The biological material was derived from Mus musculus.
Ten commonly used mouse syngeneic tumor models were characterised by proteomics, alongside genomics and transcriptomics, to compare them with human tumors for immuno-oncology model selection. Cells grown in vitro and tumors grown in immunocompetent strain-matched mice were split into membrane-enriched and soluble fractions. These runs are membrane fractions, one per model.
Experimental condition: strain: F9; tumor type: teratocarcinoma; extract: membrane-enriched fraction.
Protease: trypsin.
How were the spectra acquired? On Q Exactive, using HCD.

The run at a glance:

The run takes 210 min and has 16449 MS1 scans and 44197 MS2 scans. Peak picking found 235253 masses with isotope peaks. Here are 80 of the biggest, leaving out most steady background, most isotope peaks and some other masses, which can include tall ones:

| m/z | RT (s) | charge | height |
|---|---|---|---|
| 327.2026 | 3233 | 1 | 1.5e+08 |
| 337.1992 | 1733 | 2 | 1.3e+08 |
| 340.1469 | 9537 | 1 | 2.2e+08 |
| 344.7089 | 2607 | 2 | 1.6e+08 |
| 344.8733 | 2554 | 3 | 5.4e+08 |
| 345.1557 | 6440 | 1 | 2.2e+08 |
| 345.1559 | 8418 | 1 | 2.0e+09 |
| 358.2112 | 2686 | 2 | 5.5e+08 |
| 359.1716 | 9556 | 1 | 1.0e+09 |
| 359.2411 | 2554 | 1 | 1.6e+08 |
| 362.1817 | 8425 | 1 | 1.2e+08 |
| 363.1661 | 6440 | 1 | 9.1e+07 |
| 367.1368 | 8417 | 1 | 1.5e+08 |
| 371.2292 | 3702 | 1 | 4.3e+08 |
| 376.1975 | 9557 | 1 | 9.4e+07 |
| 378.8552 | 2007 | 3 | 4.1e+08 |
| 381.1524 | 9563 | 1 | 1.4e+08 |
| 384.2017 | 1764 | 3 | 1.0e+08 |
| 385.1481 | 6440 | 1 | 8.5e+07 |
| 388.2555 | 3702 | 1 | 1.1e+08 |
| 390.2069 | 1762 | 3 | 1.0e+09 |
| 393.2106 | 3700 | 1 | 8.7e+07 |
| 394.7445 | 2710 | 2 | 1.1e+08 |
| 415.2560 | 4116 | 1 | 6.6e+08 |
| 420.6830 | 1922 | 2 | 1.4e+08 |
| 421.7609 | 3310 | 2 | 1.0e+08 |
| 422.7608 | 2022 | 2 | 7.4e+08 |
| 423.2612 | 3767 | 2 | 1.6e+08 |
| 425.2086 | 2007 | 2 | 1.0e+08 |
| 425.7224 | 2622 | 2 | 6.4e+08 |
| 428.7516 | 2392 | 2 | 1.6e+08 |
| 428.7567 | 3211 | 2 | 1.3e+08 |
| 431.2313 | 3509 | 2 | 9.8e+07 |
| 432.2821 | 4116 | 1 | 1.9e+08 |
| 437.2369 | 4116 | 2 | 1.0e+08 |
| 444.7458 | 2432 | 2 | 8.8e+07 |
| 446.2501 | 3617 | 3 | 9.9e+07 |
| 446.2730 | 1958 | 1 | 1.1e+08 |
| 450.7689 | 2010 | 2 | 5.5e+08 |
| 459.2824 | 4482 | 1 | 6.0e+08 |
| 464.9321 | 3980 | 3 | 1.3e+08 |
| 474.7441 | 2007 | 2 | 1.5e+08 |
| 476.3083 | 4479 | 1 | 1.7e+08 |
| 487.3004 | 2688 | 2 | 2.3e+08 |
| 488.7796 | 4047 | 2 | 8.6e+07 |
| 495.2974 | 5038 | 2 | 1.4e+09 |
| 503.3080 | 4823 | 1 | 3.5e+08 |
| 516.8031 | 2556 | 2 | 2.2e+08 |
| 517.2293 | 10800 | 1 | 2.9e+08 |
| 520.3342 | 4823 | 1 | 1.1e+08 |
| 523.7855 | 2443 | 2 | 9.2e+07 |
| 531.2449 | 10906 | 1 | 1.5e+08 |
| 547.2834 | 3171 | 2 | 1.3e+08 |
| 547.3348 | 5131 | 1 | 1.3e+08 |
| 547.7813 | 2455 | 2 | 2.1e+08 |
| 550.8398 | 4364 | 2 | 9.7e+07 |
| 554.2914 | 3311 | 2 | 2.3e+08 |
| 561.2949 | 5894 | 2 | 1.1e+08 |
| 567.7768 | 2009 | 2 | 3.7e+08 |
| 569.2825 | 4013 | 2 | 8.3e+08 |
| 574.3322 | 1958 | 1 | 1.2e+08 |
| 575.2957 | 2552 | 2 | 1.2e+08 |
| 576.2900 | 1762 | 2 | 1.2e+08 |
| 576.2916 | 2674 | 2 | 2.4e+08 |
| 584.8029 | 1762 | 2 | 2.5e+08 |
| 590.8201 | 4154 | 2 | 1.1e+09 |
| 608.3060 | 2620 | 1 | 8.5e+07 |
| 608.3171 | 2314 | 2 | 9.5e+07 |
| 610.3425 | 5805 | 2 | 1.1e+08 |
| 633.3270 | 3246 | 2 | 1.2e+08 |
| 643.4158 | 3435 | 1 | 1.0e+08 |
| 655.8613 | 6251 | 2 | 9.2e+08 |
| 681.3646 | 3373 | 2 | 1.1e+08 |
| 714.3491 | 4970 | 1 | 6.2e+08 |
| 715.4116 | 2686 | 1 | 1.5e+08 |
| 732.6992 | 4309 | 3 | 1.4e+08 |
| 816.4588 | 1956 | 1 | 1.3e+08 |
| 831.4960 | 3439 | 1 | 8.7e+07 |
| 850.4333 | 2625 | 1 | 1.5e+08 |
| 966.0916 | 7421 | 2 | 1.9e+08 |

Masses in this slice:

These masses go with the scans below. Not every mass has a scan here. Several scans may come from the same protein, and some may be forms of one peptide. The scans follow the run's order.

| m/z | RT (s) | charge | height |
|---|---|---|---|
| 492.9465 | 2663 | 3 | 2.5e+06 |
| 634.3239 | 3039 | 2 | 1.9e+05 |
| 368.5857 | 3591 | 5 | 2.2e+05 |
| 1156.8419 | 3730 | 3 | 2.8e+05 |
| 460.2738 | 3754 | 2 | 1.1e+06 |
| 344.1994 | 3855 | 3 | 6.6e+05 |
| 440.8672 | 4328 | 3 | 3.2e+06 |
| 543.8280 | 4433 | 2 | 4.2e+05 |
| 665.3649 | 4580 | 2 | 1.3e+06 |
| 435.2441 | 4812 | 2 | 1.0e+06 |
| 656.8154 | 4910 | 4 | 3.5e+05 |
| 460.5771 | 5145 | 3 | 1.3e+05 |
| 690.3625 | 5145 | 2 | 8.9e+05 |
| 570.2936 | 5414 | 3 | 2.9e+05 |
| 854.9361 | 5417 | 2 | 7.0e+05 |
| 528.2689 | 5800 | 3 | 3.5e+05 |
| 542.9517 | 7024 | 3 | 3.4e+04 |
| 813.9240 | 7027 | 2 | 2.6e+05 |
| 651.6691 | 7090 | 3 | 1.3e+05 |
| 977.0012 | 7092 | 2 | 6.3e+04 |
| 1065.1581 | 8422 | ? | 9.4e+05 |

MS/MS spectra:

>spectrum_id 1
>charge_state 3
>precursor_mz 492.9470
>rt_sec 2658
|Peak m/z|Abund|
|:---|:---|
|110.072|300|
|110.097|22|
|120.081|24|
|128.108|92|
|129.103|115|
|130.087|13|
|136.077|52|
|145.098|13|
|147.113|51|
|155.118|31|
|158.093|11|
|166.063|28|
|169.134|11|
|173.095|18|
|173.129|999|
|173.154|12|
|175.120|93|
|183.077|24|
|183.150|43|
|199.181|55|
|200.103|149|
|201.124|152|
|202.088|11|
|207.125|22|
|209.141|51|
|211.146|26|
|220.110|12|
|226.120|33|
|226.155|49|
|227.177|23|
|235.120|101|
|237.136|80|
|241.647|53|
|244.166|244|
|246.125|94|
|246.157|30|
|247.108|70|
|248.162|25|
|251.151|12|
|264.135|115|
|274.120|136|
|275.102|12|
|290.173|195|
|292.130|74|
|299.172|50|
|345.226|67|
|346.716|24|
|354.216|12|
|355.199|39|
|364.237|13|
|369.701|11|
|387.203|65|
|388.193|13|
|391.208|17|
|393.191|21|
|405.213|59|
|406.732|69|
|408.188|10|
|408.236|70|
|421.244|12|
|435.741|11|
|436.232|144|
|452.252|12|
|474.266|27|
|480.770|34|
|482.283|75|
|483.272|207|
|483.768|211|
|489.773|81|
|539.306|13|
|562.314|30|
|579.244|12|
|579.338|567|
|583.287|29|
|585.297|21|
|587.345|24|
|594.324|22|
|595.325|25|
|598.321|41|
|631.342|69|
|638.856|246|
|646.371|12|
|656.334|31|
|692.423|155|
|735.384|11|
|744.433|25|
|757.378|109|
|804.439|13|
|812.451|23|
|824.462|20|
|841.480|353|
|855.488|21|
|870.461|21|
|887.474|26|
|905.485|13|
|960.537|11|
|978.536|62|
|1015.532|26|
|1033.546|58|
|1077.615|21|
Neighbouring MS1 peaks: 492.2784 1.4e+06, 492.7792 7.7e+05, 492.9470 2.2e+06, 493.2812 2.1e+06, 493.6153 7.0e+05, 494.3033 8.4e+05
Ranking:
1) TVAQVHPLSATQPK: favoured, 75%
Fragment matches:
- 110.072: imm(H)
- 129.103: y1-H2O
- 130.087: y1-NH3
- 147.113: y1
- 173.129: a2
- 201.124: b2
- 226.155: y2-H2O
- 244.166: y2
- 299.172: internal-VAQ
- 354.216: y3-H2O
- 355.199: y3-NH3
- 421.244: y8++
- 436.232: internal-AQVH
- 480.770: y9-H2O++
- 489.773: y9++
- 539.306: y10++
- 598.321: internal-PLSATQ
- 631.342: y6
- 638.856: y12++
- 744.433: y7
- 841.480: y8
- 960.537: y9-H2O
- 978.536: y9
- 1077.615: y10

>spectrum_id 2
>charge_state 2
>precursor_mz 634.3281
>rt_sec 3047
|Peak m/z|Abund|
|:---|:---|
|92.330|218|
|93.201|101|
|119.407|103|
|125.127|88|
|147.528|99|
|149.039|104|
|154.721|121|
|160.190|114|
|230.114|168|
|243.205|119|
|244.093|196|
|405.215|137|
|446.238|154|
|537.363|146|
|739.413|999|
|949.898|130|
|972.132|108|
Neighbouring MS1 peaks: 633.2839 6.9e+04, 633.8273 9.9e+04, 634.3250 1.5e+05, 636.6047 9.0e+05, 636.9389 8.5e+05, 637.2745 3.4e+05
Ranking:
1) ENREAVAPEPR: uncertain, 60%
Protein: Islet cell autoantigen 1 (Ica1, P97411), if the peptide is right
Fragment matches:
- 244.093: b2
- 739.413: y7

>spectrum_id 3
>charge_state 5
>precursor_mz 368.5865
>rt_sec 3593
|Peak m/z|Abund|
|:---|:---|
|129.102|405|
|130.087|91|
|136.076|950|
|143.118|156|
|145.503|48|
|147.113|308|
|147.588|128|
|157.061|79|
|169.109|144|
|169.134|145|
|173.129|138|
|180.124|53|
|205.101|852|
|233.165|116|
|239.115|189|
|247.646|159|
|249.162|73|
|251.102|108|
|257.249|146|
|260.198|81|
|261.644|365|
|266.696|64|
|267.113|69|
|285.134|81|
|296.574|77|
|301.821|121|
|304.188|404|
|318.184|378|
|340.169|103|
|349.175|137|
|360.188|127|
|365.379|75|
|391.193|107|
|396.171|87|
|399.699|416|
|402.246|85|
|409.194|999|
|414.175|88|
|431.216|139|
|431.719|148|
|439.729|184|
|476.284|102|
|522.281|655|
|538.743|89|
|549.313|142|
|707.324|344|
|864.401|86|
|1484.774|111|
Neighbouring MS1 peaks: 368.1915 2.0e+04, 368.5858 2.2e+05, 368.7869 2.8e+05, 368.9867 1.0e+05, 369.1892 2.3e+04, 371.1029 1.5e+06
Ranking:
1) HRDILQDYTHEFHK: secure, 99%
Protein: Golgi SNAP receptor complex member 1 (Gosr1, O88630)
Fragment matches:
- 129.102: y1-H2O
- 130.087: y1-NH3
- 136.076: imm(Y)
- 147.113: y1
- 147.588: b2++
- 205.101: b3++
- 239.115: internal-TH
- 261.644: b4++
- 285.134: internal-FH
- 318.184: b5++
- 340.169: y5-H2O++
- 349.175: y5++
- 399.699: y6++
- 409.194: b3
- 414.175: internal-HEF
- 431.216: b7-NH3++
- 431.719: b7-NH3++ isotope
- 439.729: b7++
- 522.281: b4
- 538.743: y8++

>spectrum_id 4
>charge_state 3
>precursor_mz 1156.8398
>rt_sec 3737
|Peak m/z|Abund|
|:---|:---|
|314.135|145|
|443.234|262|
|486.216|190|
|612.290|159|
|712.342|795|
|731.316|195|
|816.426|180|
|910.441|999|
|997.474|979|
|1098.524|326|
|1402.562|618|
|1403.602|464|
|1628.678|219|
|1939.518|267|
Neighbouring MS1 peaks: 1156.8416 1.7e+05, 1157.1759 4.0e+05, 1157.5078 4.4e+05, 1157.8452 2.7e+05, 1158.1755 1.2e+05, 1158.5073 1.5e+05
Ranking:
1) ADGAGDEAAERTEEPESPESVDQTSPTPGDGNPR: uncertain, 60%
Protein: Solute carrier family 12 member 7 (Slc12a7, Q9WVL3), if the peptide is right
Fragment matches:
- 314.135: internal-PES
- 443.234: y4
- 712.342: y7
- 910.441: y9
- 997.474: y10
- 1098.524: y11
- 1402.562: b14
- 1628.678: b16

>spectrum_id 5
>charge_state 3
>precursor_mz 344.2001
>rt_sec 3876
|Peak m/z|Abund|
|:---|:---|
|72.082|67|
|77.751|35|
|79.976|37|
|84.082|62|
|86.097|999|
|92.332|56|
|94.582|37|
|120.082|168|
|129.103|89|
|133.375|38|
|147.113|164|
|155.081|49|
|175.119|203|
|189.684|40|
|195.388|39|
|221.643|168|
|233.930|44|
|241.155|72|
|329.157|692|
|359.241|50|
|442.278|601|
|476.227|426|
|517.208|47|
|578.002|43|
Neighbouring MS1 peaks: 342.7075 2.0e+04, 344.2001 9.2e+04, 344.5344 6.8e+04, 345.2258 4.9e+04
Ranking:
1) RGDFIPGLR: secure, 98%
Protein: Pyruvate dehydrogenase E1 component subunit alpha, somatic form, mitochondrial (Pdha1, P35486)
Fragment matches:
- 86.097: imm(L/I)
- 120.082: imm(F)
- 155.081: internal-PG
- 175.119: y1
- 221.643: y4++
- 329.157: b3
- 442.278: y4
- 476.227: b4

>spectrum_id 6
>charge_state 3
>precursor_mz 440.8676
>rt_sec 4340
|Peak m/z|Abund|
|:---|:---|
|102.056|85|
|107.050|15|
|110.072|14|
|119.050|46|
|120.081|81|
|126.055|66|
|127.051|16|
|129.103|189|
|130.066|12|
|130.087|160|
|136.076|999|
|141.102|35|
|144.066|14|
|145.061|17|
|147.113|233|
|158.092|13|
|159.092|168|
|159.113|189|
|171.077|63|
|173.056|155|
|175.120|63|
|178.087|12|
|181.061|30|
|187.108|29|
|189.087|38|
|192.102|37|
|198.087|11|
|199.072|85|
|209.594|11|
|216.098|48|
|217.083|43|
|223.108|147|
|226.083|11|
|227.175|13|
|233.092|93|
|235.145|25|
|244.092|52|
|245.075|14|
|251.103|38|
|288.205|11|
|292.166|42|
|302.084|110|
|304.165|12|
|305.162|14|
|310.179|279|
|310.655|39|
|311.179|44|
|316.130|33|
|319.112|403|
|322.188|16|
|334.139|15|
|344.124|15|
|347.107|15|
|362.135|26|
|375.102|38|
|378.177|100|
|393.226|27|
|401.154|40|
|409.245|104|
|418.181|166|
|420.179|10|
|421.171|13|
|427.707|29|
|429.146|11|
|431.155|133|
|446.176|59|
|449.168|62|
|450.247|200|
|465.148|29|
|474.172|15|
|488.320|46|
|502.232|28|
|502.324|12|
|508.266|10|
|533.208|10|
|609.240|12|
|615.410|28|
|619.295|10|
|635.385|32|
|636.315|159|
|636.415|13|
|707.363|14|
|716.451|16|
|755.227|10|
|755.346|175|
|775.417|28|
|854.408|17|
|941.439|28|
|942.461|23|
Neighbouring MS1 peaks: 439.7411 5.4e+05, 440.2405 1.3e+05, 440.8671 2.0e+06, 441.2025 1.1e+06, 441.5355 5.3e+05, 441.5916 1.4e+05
Ranking: none found

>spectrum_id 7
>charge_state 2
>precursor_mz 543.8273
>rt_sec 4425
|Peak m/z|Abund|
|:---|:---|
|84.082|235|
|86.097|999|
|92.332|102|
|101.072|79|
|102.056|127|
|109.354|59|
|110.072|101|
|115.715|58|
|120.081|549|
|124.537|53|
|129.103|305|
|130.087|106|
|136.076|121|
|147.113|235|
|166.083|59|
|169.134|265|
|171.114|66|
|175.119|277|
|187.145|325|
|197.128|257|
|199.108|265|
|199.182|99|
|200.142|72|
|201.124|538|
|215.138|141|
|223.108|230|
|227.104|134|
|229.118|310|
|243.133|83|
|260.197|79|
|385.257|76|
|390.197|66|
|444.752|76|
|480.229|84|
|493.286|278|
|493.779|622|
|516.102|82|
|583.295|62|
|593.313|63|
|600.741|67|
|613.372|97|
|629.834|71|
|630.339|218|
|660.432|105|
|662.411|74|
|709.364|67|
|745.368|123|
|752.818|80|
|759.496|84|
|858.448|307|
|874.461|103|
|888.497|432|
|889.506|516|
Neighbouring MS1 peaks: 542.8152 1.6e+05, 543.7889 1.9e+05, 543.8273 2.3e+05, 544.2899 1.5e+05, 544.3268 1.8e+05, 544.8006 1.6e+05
Ranking:
1) TPEVTVSIIK: favoured, 80%
Protein: U3 small nucleolar RNA-associated protein 15 homolog (Utp15, Q8C7V3), if the peptide is right
Fragment matches:
- 84.082: imm(K-NH3)
- 86.097: imm(L/I)
- 102.056: imm(E)
- 129.103: y1-H2O
- 130.087: y1-NH3
- 147.113: y1
- 171.114: a2
- 199.108: b2
- 260.197: y2
- 660.432: y6
- 759.496: y7
Probable second peptide in the scan: VELDNMPLR [z=2] - y1 175.119, b2 229.118, y3 385.257, y5 630.339, y6 745.368, y7 858.448

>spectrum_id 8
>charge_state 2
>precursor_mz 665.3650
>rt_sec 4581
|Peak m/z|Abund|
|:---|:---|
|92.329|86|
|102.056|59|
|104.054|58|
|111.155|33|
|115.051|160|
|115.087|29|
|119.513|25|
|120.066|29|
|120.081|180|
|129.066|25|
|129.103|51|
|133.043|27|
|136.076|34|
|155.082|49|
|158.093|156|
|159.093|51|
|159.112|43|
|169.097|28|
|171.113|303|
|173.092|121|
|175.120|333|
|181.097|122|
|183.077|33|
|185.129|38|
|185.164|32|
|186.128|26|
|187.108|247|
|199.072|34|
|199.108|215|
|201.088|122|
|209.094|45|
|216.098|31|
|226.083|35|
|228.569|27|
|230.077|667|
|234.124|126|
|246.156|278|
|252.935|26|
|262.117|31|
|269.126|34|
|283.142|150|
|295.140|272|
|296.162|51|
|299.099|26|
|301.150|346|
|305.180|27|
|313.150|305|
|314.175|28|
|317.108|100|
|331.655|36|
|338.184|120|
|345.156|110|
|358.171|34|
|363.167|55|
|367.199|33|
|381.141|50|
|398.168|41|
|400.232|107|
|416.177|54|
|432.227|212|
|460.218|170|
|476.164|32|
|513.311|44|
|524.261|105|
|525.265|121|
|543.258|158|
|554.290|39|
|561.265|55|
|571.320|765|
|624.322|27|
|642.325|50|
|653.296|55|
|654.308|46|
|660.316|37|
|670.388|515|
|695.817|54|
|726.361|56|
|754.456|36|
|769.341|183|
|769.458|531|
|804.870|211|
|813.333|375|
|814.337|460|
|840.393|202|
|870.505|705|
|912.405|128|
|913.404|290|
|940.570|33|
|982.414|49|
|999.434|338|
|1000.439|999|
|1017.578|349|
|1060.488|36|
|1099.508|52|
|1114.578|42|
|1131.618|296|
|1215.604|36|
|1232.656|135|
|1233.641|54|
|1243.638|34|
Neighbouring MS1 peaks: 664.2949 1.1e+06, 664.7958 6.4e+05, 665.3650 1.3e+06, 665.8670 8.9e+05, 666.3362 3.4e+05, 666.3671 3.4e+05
Ranking:
1) PTNFTVVPVEAR: secure, 99%
Protein: Solute carrier family 12 member 7 (Slc12a7, Q9WVL3)
Fragment matches:
- 102.056: imm(E)
- 120.081: imm(F)
- 158.093: y1-NH3
- 171.113: a2
- 173.092: internal-EA-CO
- 175.120: y1
- 181.097: b2-H2O
- 183.077: internal-EA-H2O
- 199.108: b2
- 201.088: internal-EA
- 216.098: internal-TN
- 234.124: internal-NF-CO
- 246.156: y2
- 262.117: internal-NF
- 295.140: b3-H2O
- 313.150: b3
- 345.156: internal-TNF-H2O
- 358.171: y3-NH3
- 363.167: internal-TNF
- 432.227: a4
- 460.218: b4
- 543.258: b5-H2O
- 554.290: y5-NH3
- 561.265: b5
- 571.320: y5
- 642.325: b6-H2O
- 670.388: y6
- 769.458: y7
- 870.505: y8
- 1017.578: y9
- 1131.618: y10
- 1232.656: y11
Probable second peptide in the scan: GGDVSVC[Carbamidomethyl]EWYR [z=2] - b2 115.051, b3 230.077, y2 338.184, b5 416.177, y3 524.261, y5 813.333, y6 912.405, y7 999.434

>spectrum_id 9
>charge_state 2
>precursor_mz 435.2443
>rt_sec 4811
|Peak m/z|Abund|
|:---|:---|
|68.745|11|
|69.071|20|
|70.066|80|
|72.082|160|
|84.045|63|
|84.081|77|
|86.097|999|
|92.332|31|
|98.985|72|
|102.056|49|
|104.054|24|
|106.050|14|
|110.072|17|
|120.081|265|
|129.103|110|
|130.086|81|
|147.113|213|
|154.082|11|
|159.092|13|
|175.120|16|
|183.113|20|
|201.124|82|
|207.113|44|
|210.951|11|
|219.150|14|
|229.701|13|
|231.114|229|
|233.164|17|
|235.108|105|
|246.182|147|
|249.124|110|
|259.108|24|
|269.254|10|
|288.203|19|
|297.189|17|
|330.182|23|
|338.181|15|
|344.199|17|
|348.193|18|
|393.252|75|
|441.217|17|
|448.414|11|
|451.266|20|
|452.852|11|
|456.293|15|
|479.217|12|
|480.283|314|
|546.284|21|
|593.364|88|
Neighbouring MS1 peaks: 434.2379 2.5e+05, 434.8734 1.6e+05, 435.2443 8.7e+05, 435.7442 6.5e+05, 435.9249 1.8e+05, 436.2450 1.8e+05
Ranking:
1) EFISFVK: secure, 99%
Protein: NPC intracellular cholesterol transporter 1 (Npc1, O35604)
Fragment matches:
- 72.082: imm(V)
- 84.045: imm(E-H2O)
- 84.081: imm(K-NH3)
- 86.097: imm(L/I)
- 102.056: a1
- 120.081: imm(F)
- 129.103: y1-H2O
- 130.086: y1-NH3
- 147.113: y1
- 183.113: internal-IS-H2O
- 201.124: internal-IS
- 207.113: internal-SF-CO
- 235.108: internal-SF
- 246.182: y2
- 249.124: a2
- 259.108: b2-H2O
- 297.189: y5++
- 330.182: internal-FIS-H2O
- 348.193: internal-FIS
- 393.252: y3
- 480.283: y4
- 593.364: y5

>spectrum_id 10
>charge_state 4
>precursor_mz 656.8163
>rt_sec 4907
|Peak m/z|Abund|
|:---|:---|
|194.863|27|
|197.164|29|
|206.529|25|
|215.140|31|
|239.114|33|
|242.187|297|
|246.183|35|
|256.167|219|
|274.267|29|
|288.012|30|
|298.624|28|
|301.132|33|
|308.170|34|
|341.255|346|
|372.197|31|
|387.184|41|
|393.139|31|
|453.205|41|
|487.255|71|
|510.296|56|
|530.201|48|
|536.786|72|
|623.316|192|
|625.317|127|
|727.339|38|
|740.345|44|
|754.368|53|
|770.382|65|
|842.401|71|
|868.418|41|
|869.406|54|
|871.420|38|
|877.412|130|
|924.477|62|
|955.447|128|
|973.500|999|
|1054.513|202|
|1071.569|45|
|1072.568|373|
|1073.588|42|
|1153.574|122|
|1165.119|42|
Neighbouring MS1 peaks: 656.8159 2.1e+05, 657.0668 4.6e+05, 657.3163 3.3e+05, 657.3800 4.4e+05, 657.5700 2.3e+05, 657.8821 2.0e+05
Ranking:
1) AVHTVDFTADNYHVVSGADDYTVK: secure, 99%
Protein: U3 small nucleolar RNA-associated protein 15 homolog (Utp15, Q8C7V3)
Fragment matches:
- 246.183: y2
- 308.170: b3
- 393.139: internal-DNY
- 510.296: y4
- 530.201: internal-DNYH
- 623.316: b6
- 625.317: y5
- 727.339: y13++
- 740.345: y6
- 770.382: b7
- 868.418: y8
- 871.420: b8
- 877.412: y16++
- 955.447: y9
- 1054.513: y10
- 1153.574: y11

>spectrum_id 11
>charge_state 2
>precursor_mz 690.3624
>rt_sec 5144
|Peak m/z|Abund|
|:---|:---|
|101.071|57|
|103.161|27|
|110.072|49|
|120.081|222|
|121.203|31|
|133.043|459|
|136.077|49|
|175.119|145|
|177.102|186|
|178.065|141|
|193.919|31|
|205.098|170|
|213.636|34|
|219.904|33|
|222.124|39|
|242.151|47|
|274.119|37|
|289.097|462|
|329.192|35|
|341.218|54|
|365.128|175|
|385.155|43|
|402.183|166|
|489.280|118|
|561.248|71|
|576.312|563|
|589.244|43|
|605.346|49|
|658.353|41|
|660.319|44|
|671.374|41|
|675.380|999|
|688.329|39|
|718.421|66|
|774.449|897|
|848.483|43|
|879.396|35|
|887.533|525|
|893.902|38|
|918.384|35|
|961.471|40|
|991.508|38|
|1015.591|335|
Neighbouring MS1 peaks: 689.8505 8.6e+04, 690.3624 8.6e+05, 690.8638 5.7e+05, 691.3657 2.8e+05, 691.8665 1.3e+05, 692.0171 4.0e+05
Ranking:
1) GFC[Carbamidomethyl]QLVVSSNLR: secure, 99%
Protein: Solute carrier family 12 member 7 (Slc12a7, Q9WVL3)
Fragment matches:
- 101.071: imm(Q)
- 120.081: imm(F)
- 133.043: imm(C(cam))
- 175.119: y1
- 177.102: a2
- 205.098: b2
- 242.151: internal-QL
- 289.097: internal-C[Carbamidomethyl]Q
- 329.192: y6-H2O++
- 341.218: internal-QLV
- 365.128: b3
- 402.183: internal-C[Carbamidomethyl]QL
- 489.280: y4
- 576.312: y5
- 589.244: b5-NH3
- 658.353: y6-NH3
- 675.380: y6
- 774.449: y7
- 887.533: y8
- 1015.591: y9

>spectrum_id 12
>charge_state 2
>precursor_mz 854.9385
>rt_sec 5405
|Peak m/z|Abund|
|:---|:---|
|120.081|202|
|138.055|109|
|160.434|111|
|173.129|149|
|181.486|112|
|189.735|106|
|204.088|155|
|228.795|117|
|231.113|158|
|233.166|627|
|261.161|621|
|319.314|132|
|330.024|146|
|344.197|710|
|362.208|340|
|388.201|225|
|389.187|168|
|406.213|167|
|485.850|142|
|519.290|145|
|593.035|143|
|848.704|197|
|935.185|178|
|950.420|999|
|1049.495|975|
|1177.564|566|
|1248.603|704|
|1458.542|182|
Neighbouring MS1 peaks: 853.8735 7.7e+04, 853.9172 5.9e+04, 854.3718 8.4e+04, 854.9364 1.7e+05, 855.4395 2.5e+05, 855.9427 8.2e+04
Ranking:
1) IFTVAQVDDNSIQMK: secure, 99%
Protein: Solute carrier family 12 member 7 (Slc12a7, Q9WVL3)
Fragment matches:
- 120.081: imm(F)
- 233.166: a2
- 261.161: b2
- 344.197: b3-H2O
- 362.208: b3
- 388.201: y3-H2O
- 389.187: y3-NH3
- 406.213: y3
- 519.290: y4
- 950.420: y8
- 1049.495: y9
- 1177.564: y10
- 1248.603: y11

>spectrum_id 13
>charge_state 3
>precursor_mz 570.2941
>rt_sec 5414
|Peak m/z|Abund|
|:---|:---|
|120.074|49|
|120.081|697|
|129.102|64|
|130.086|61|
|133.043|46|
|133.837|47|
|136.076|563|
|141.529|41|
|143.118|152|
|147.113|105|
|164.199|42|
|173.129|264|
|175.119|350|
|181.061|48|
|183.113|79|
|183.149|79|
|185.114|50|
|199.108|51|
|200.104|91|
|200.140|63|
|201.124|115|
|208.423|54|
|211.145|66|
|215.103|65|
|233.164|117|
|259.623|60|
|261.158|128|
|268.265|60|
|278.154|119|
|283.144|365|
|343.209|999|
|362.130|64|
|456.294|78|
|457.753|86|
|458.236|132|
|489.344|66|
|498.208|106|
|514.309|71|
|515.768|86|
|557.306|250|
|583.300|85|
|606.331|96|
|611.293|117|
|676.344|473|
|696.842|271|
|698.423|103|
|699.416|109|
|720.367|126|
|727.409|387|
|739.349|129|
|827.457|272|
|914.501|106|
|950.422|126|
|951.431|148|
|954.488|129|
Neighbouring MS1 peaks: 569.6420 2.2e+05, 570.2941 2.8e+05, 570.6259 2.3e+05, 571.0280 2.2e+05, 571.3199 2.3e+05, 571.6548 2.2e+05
Ranking:
1) IFTVAQVDDNSIQMK: probable, 90%
Protein: Solute carrier family 12 member 7 (Slc12a7, Q9WVL3)
Fragment matches:
- 120.081: imm(F)
- 129.102: y1-H2O
- 130.086: y1-NH3
- 147.113: y1
- 233.164: a2
- 261.158: b2
- 278.154: y2
- 514.309: b5-H2O
- 606.331: y5
- 720.367: y6
- 950.422: y8
- 951.431: y8 isotope

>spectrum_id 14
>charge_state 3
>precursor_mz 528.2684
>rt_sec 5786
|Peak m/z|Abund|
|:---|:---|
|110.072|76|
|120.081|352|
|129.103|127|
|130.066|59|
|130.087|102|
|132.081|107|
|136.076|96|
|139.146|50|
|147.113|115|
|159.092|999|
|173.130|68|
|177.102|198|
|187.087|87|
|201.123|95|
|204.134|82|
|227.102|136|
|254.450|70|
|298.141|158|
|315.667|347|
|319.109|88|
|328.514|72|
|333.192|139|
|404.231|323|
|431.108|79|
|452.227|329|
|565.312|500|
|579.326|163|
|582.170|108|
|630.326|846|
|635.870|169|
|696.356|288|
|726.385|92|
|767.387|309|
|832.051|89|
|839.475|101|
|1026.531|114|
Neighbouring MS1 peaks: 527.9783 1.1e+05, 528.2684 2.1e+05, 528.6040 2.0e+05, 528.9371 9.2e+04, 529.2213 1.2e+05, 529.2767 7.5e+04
Ranking:
1) HNTVLMAWPEAWK: secure, 99%
Protein: Solute carrier family 12 member 7 (Slc12a7, Q9WVL3)
Fragment matches:
- 110.072: imm(H)
- 129.103: y1-H2O
- 130.087: y1-NH3
- 147.113: y1
- 159.092: imm(W)
- 173.130: internal-TV-CO
- 201.123: internal-TV
- 227.102: internal-PE
- 298.141: internal-PEA
- 315.667: y5++
- 333.192: y2
- 404.231: y3
- 452.227: b4
- 565.312: b5
- 630.326: y5
- 696.356: b6
- 767.387: b7

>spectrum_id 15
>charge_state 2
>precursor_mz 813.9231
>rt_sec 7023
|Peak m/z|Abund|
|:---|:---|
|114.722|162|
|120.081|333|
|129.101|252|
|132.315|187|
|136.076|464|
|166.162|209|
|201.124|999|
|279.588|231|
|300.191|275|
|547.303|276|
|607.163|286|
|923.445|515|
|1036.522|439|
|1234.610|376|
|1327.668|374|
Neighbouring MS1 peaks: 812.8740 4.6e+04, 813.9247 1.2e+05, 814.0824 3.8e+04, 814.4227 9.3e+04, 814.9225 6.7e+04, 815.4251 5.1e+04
Ranking:
1) SLVYQLNFDQMLR: probable, 90%
Protein: Alpha-1,6-mannosyl-glycoprotein 2-beta-N-acetylglucosaminyltransferase (Mgat2, Q921V5)
Fragment matches:
- 120.081: imm(F)
- 136.076: imm(Y)
- 201.124: b2
- 300.191: b3
- 547.303: y4
- 923.445: y7
- 1036.522: y8
- 1327.668: y10

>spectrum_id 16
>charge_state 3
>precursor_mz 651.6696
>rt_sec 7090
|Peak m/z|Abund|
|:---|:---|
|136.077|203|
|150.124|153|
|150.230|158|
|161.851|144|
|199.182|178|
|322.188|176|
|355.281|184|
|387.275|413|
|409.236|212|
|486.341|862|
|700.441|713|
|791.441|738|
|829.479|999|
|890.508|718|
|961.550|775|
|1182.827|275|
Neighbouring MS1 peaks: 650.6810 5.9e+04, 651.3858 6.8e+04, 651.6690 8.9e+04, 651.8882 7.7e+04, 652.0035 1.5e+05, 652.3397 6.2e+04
Ranking:
1) LIAC[Carbamidomethyl]YVGDTMEDVVLVR: probable, 90%
Protein: Ethanolamine kinase 1 (Etnk1, Q9D4V0)
Fragment matches:
- 136.077: imm(Y)
- 199.182: a2
- 387.275: y3
- 486.341: y4
- 700.441: y6
- 829.479: y7

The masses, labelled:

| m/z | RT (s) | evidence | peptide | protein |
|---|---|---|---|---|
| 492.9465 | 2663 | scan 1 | TVAQVHPLSATQPK (uncertain) | - |
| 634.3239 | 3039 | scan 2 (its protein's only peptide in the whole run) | ENREAVAPEPR (uncertain) | Ica1, if the peptide is right (rests on one peptide) |
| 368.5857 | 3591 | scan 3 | HRDILQDYTHEFHK | Gosr1 |
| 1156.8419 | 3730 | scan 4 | ADGAGDEAAERTEEPESPESVDQTSPTPGDGNPR (uncertain) | Slc12a7, if the peptide is right |
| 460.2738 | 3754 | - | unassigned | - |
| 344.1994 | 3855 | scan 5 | RGDFIPGLR | Pdha1 |
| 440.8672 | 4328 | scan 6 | unassigned | - |
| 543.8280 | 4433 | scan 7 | TPEVTVSIIK (uncertain) | Utp15, if the peptide is right |
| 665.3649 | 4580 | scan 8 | PTNFTVVPVEAR | Slc12a7 |
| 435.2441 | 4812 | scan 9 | EFISFVK | Npc1 |
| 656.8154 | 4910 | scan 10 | AVHTVDFTADNYHVVSGADDYTVK | Utp15 |
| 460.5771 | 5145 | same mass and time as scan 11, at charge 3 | GFC[Carbamidomethyl]QLVVSSNLR | Slc12a7 |
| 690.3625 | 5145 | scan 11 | GFC[Carbamidomethyl]QLVVSSNLR | Slc12a7 |
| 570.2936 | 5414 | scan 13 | IFTVAQVDDNSIQMK | Slc12a7 |
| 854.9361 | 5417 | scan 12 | IFTVAQVDDNSIQMK | Slc12a7 |
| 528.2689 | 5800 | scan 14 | HNTVLMAWPEAWK | Slc12a7 |
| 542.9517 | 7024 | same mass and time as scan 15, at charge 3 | SLVYQLNFDQMLR | Mgat2 |
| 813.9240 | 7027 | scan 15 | SLVYQLNFDQMLR | Mgat2 |
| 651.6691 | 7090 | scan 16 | LIAC[Carbamidomethyl]YVGDTMEDVVLVR | Etnk1 |
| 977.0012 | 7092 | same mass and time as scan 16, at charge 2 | LIAC[Carbamidomethyl]YVGDTMEDVVLVR | Etnk1 |
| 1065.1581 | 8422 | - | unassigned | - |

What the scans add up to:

- Scans 8, 11, 12, 13 and 14: 4 peptides of Solute carrier family 12 member 7 (Slc12a7, Q9WVL3). These scans cover residues 2-13, 760-771, 788-800 and 878-892 of its 1083 residues. Scan 4 may belong here too.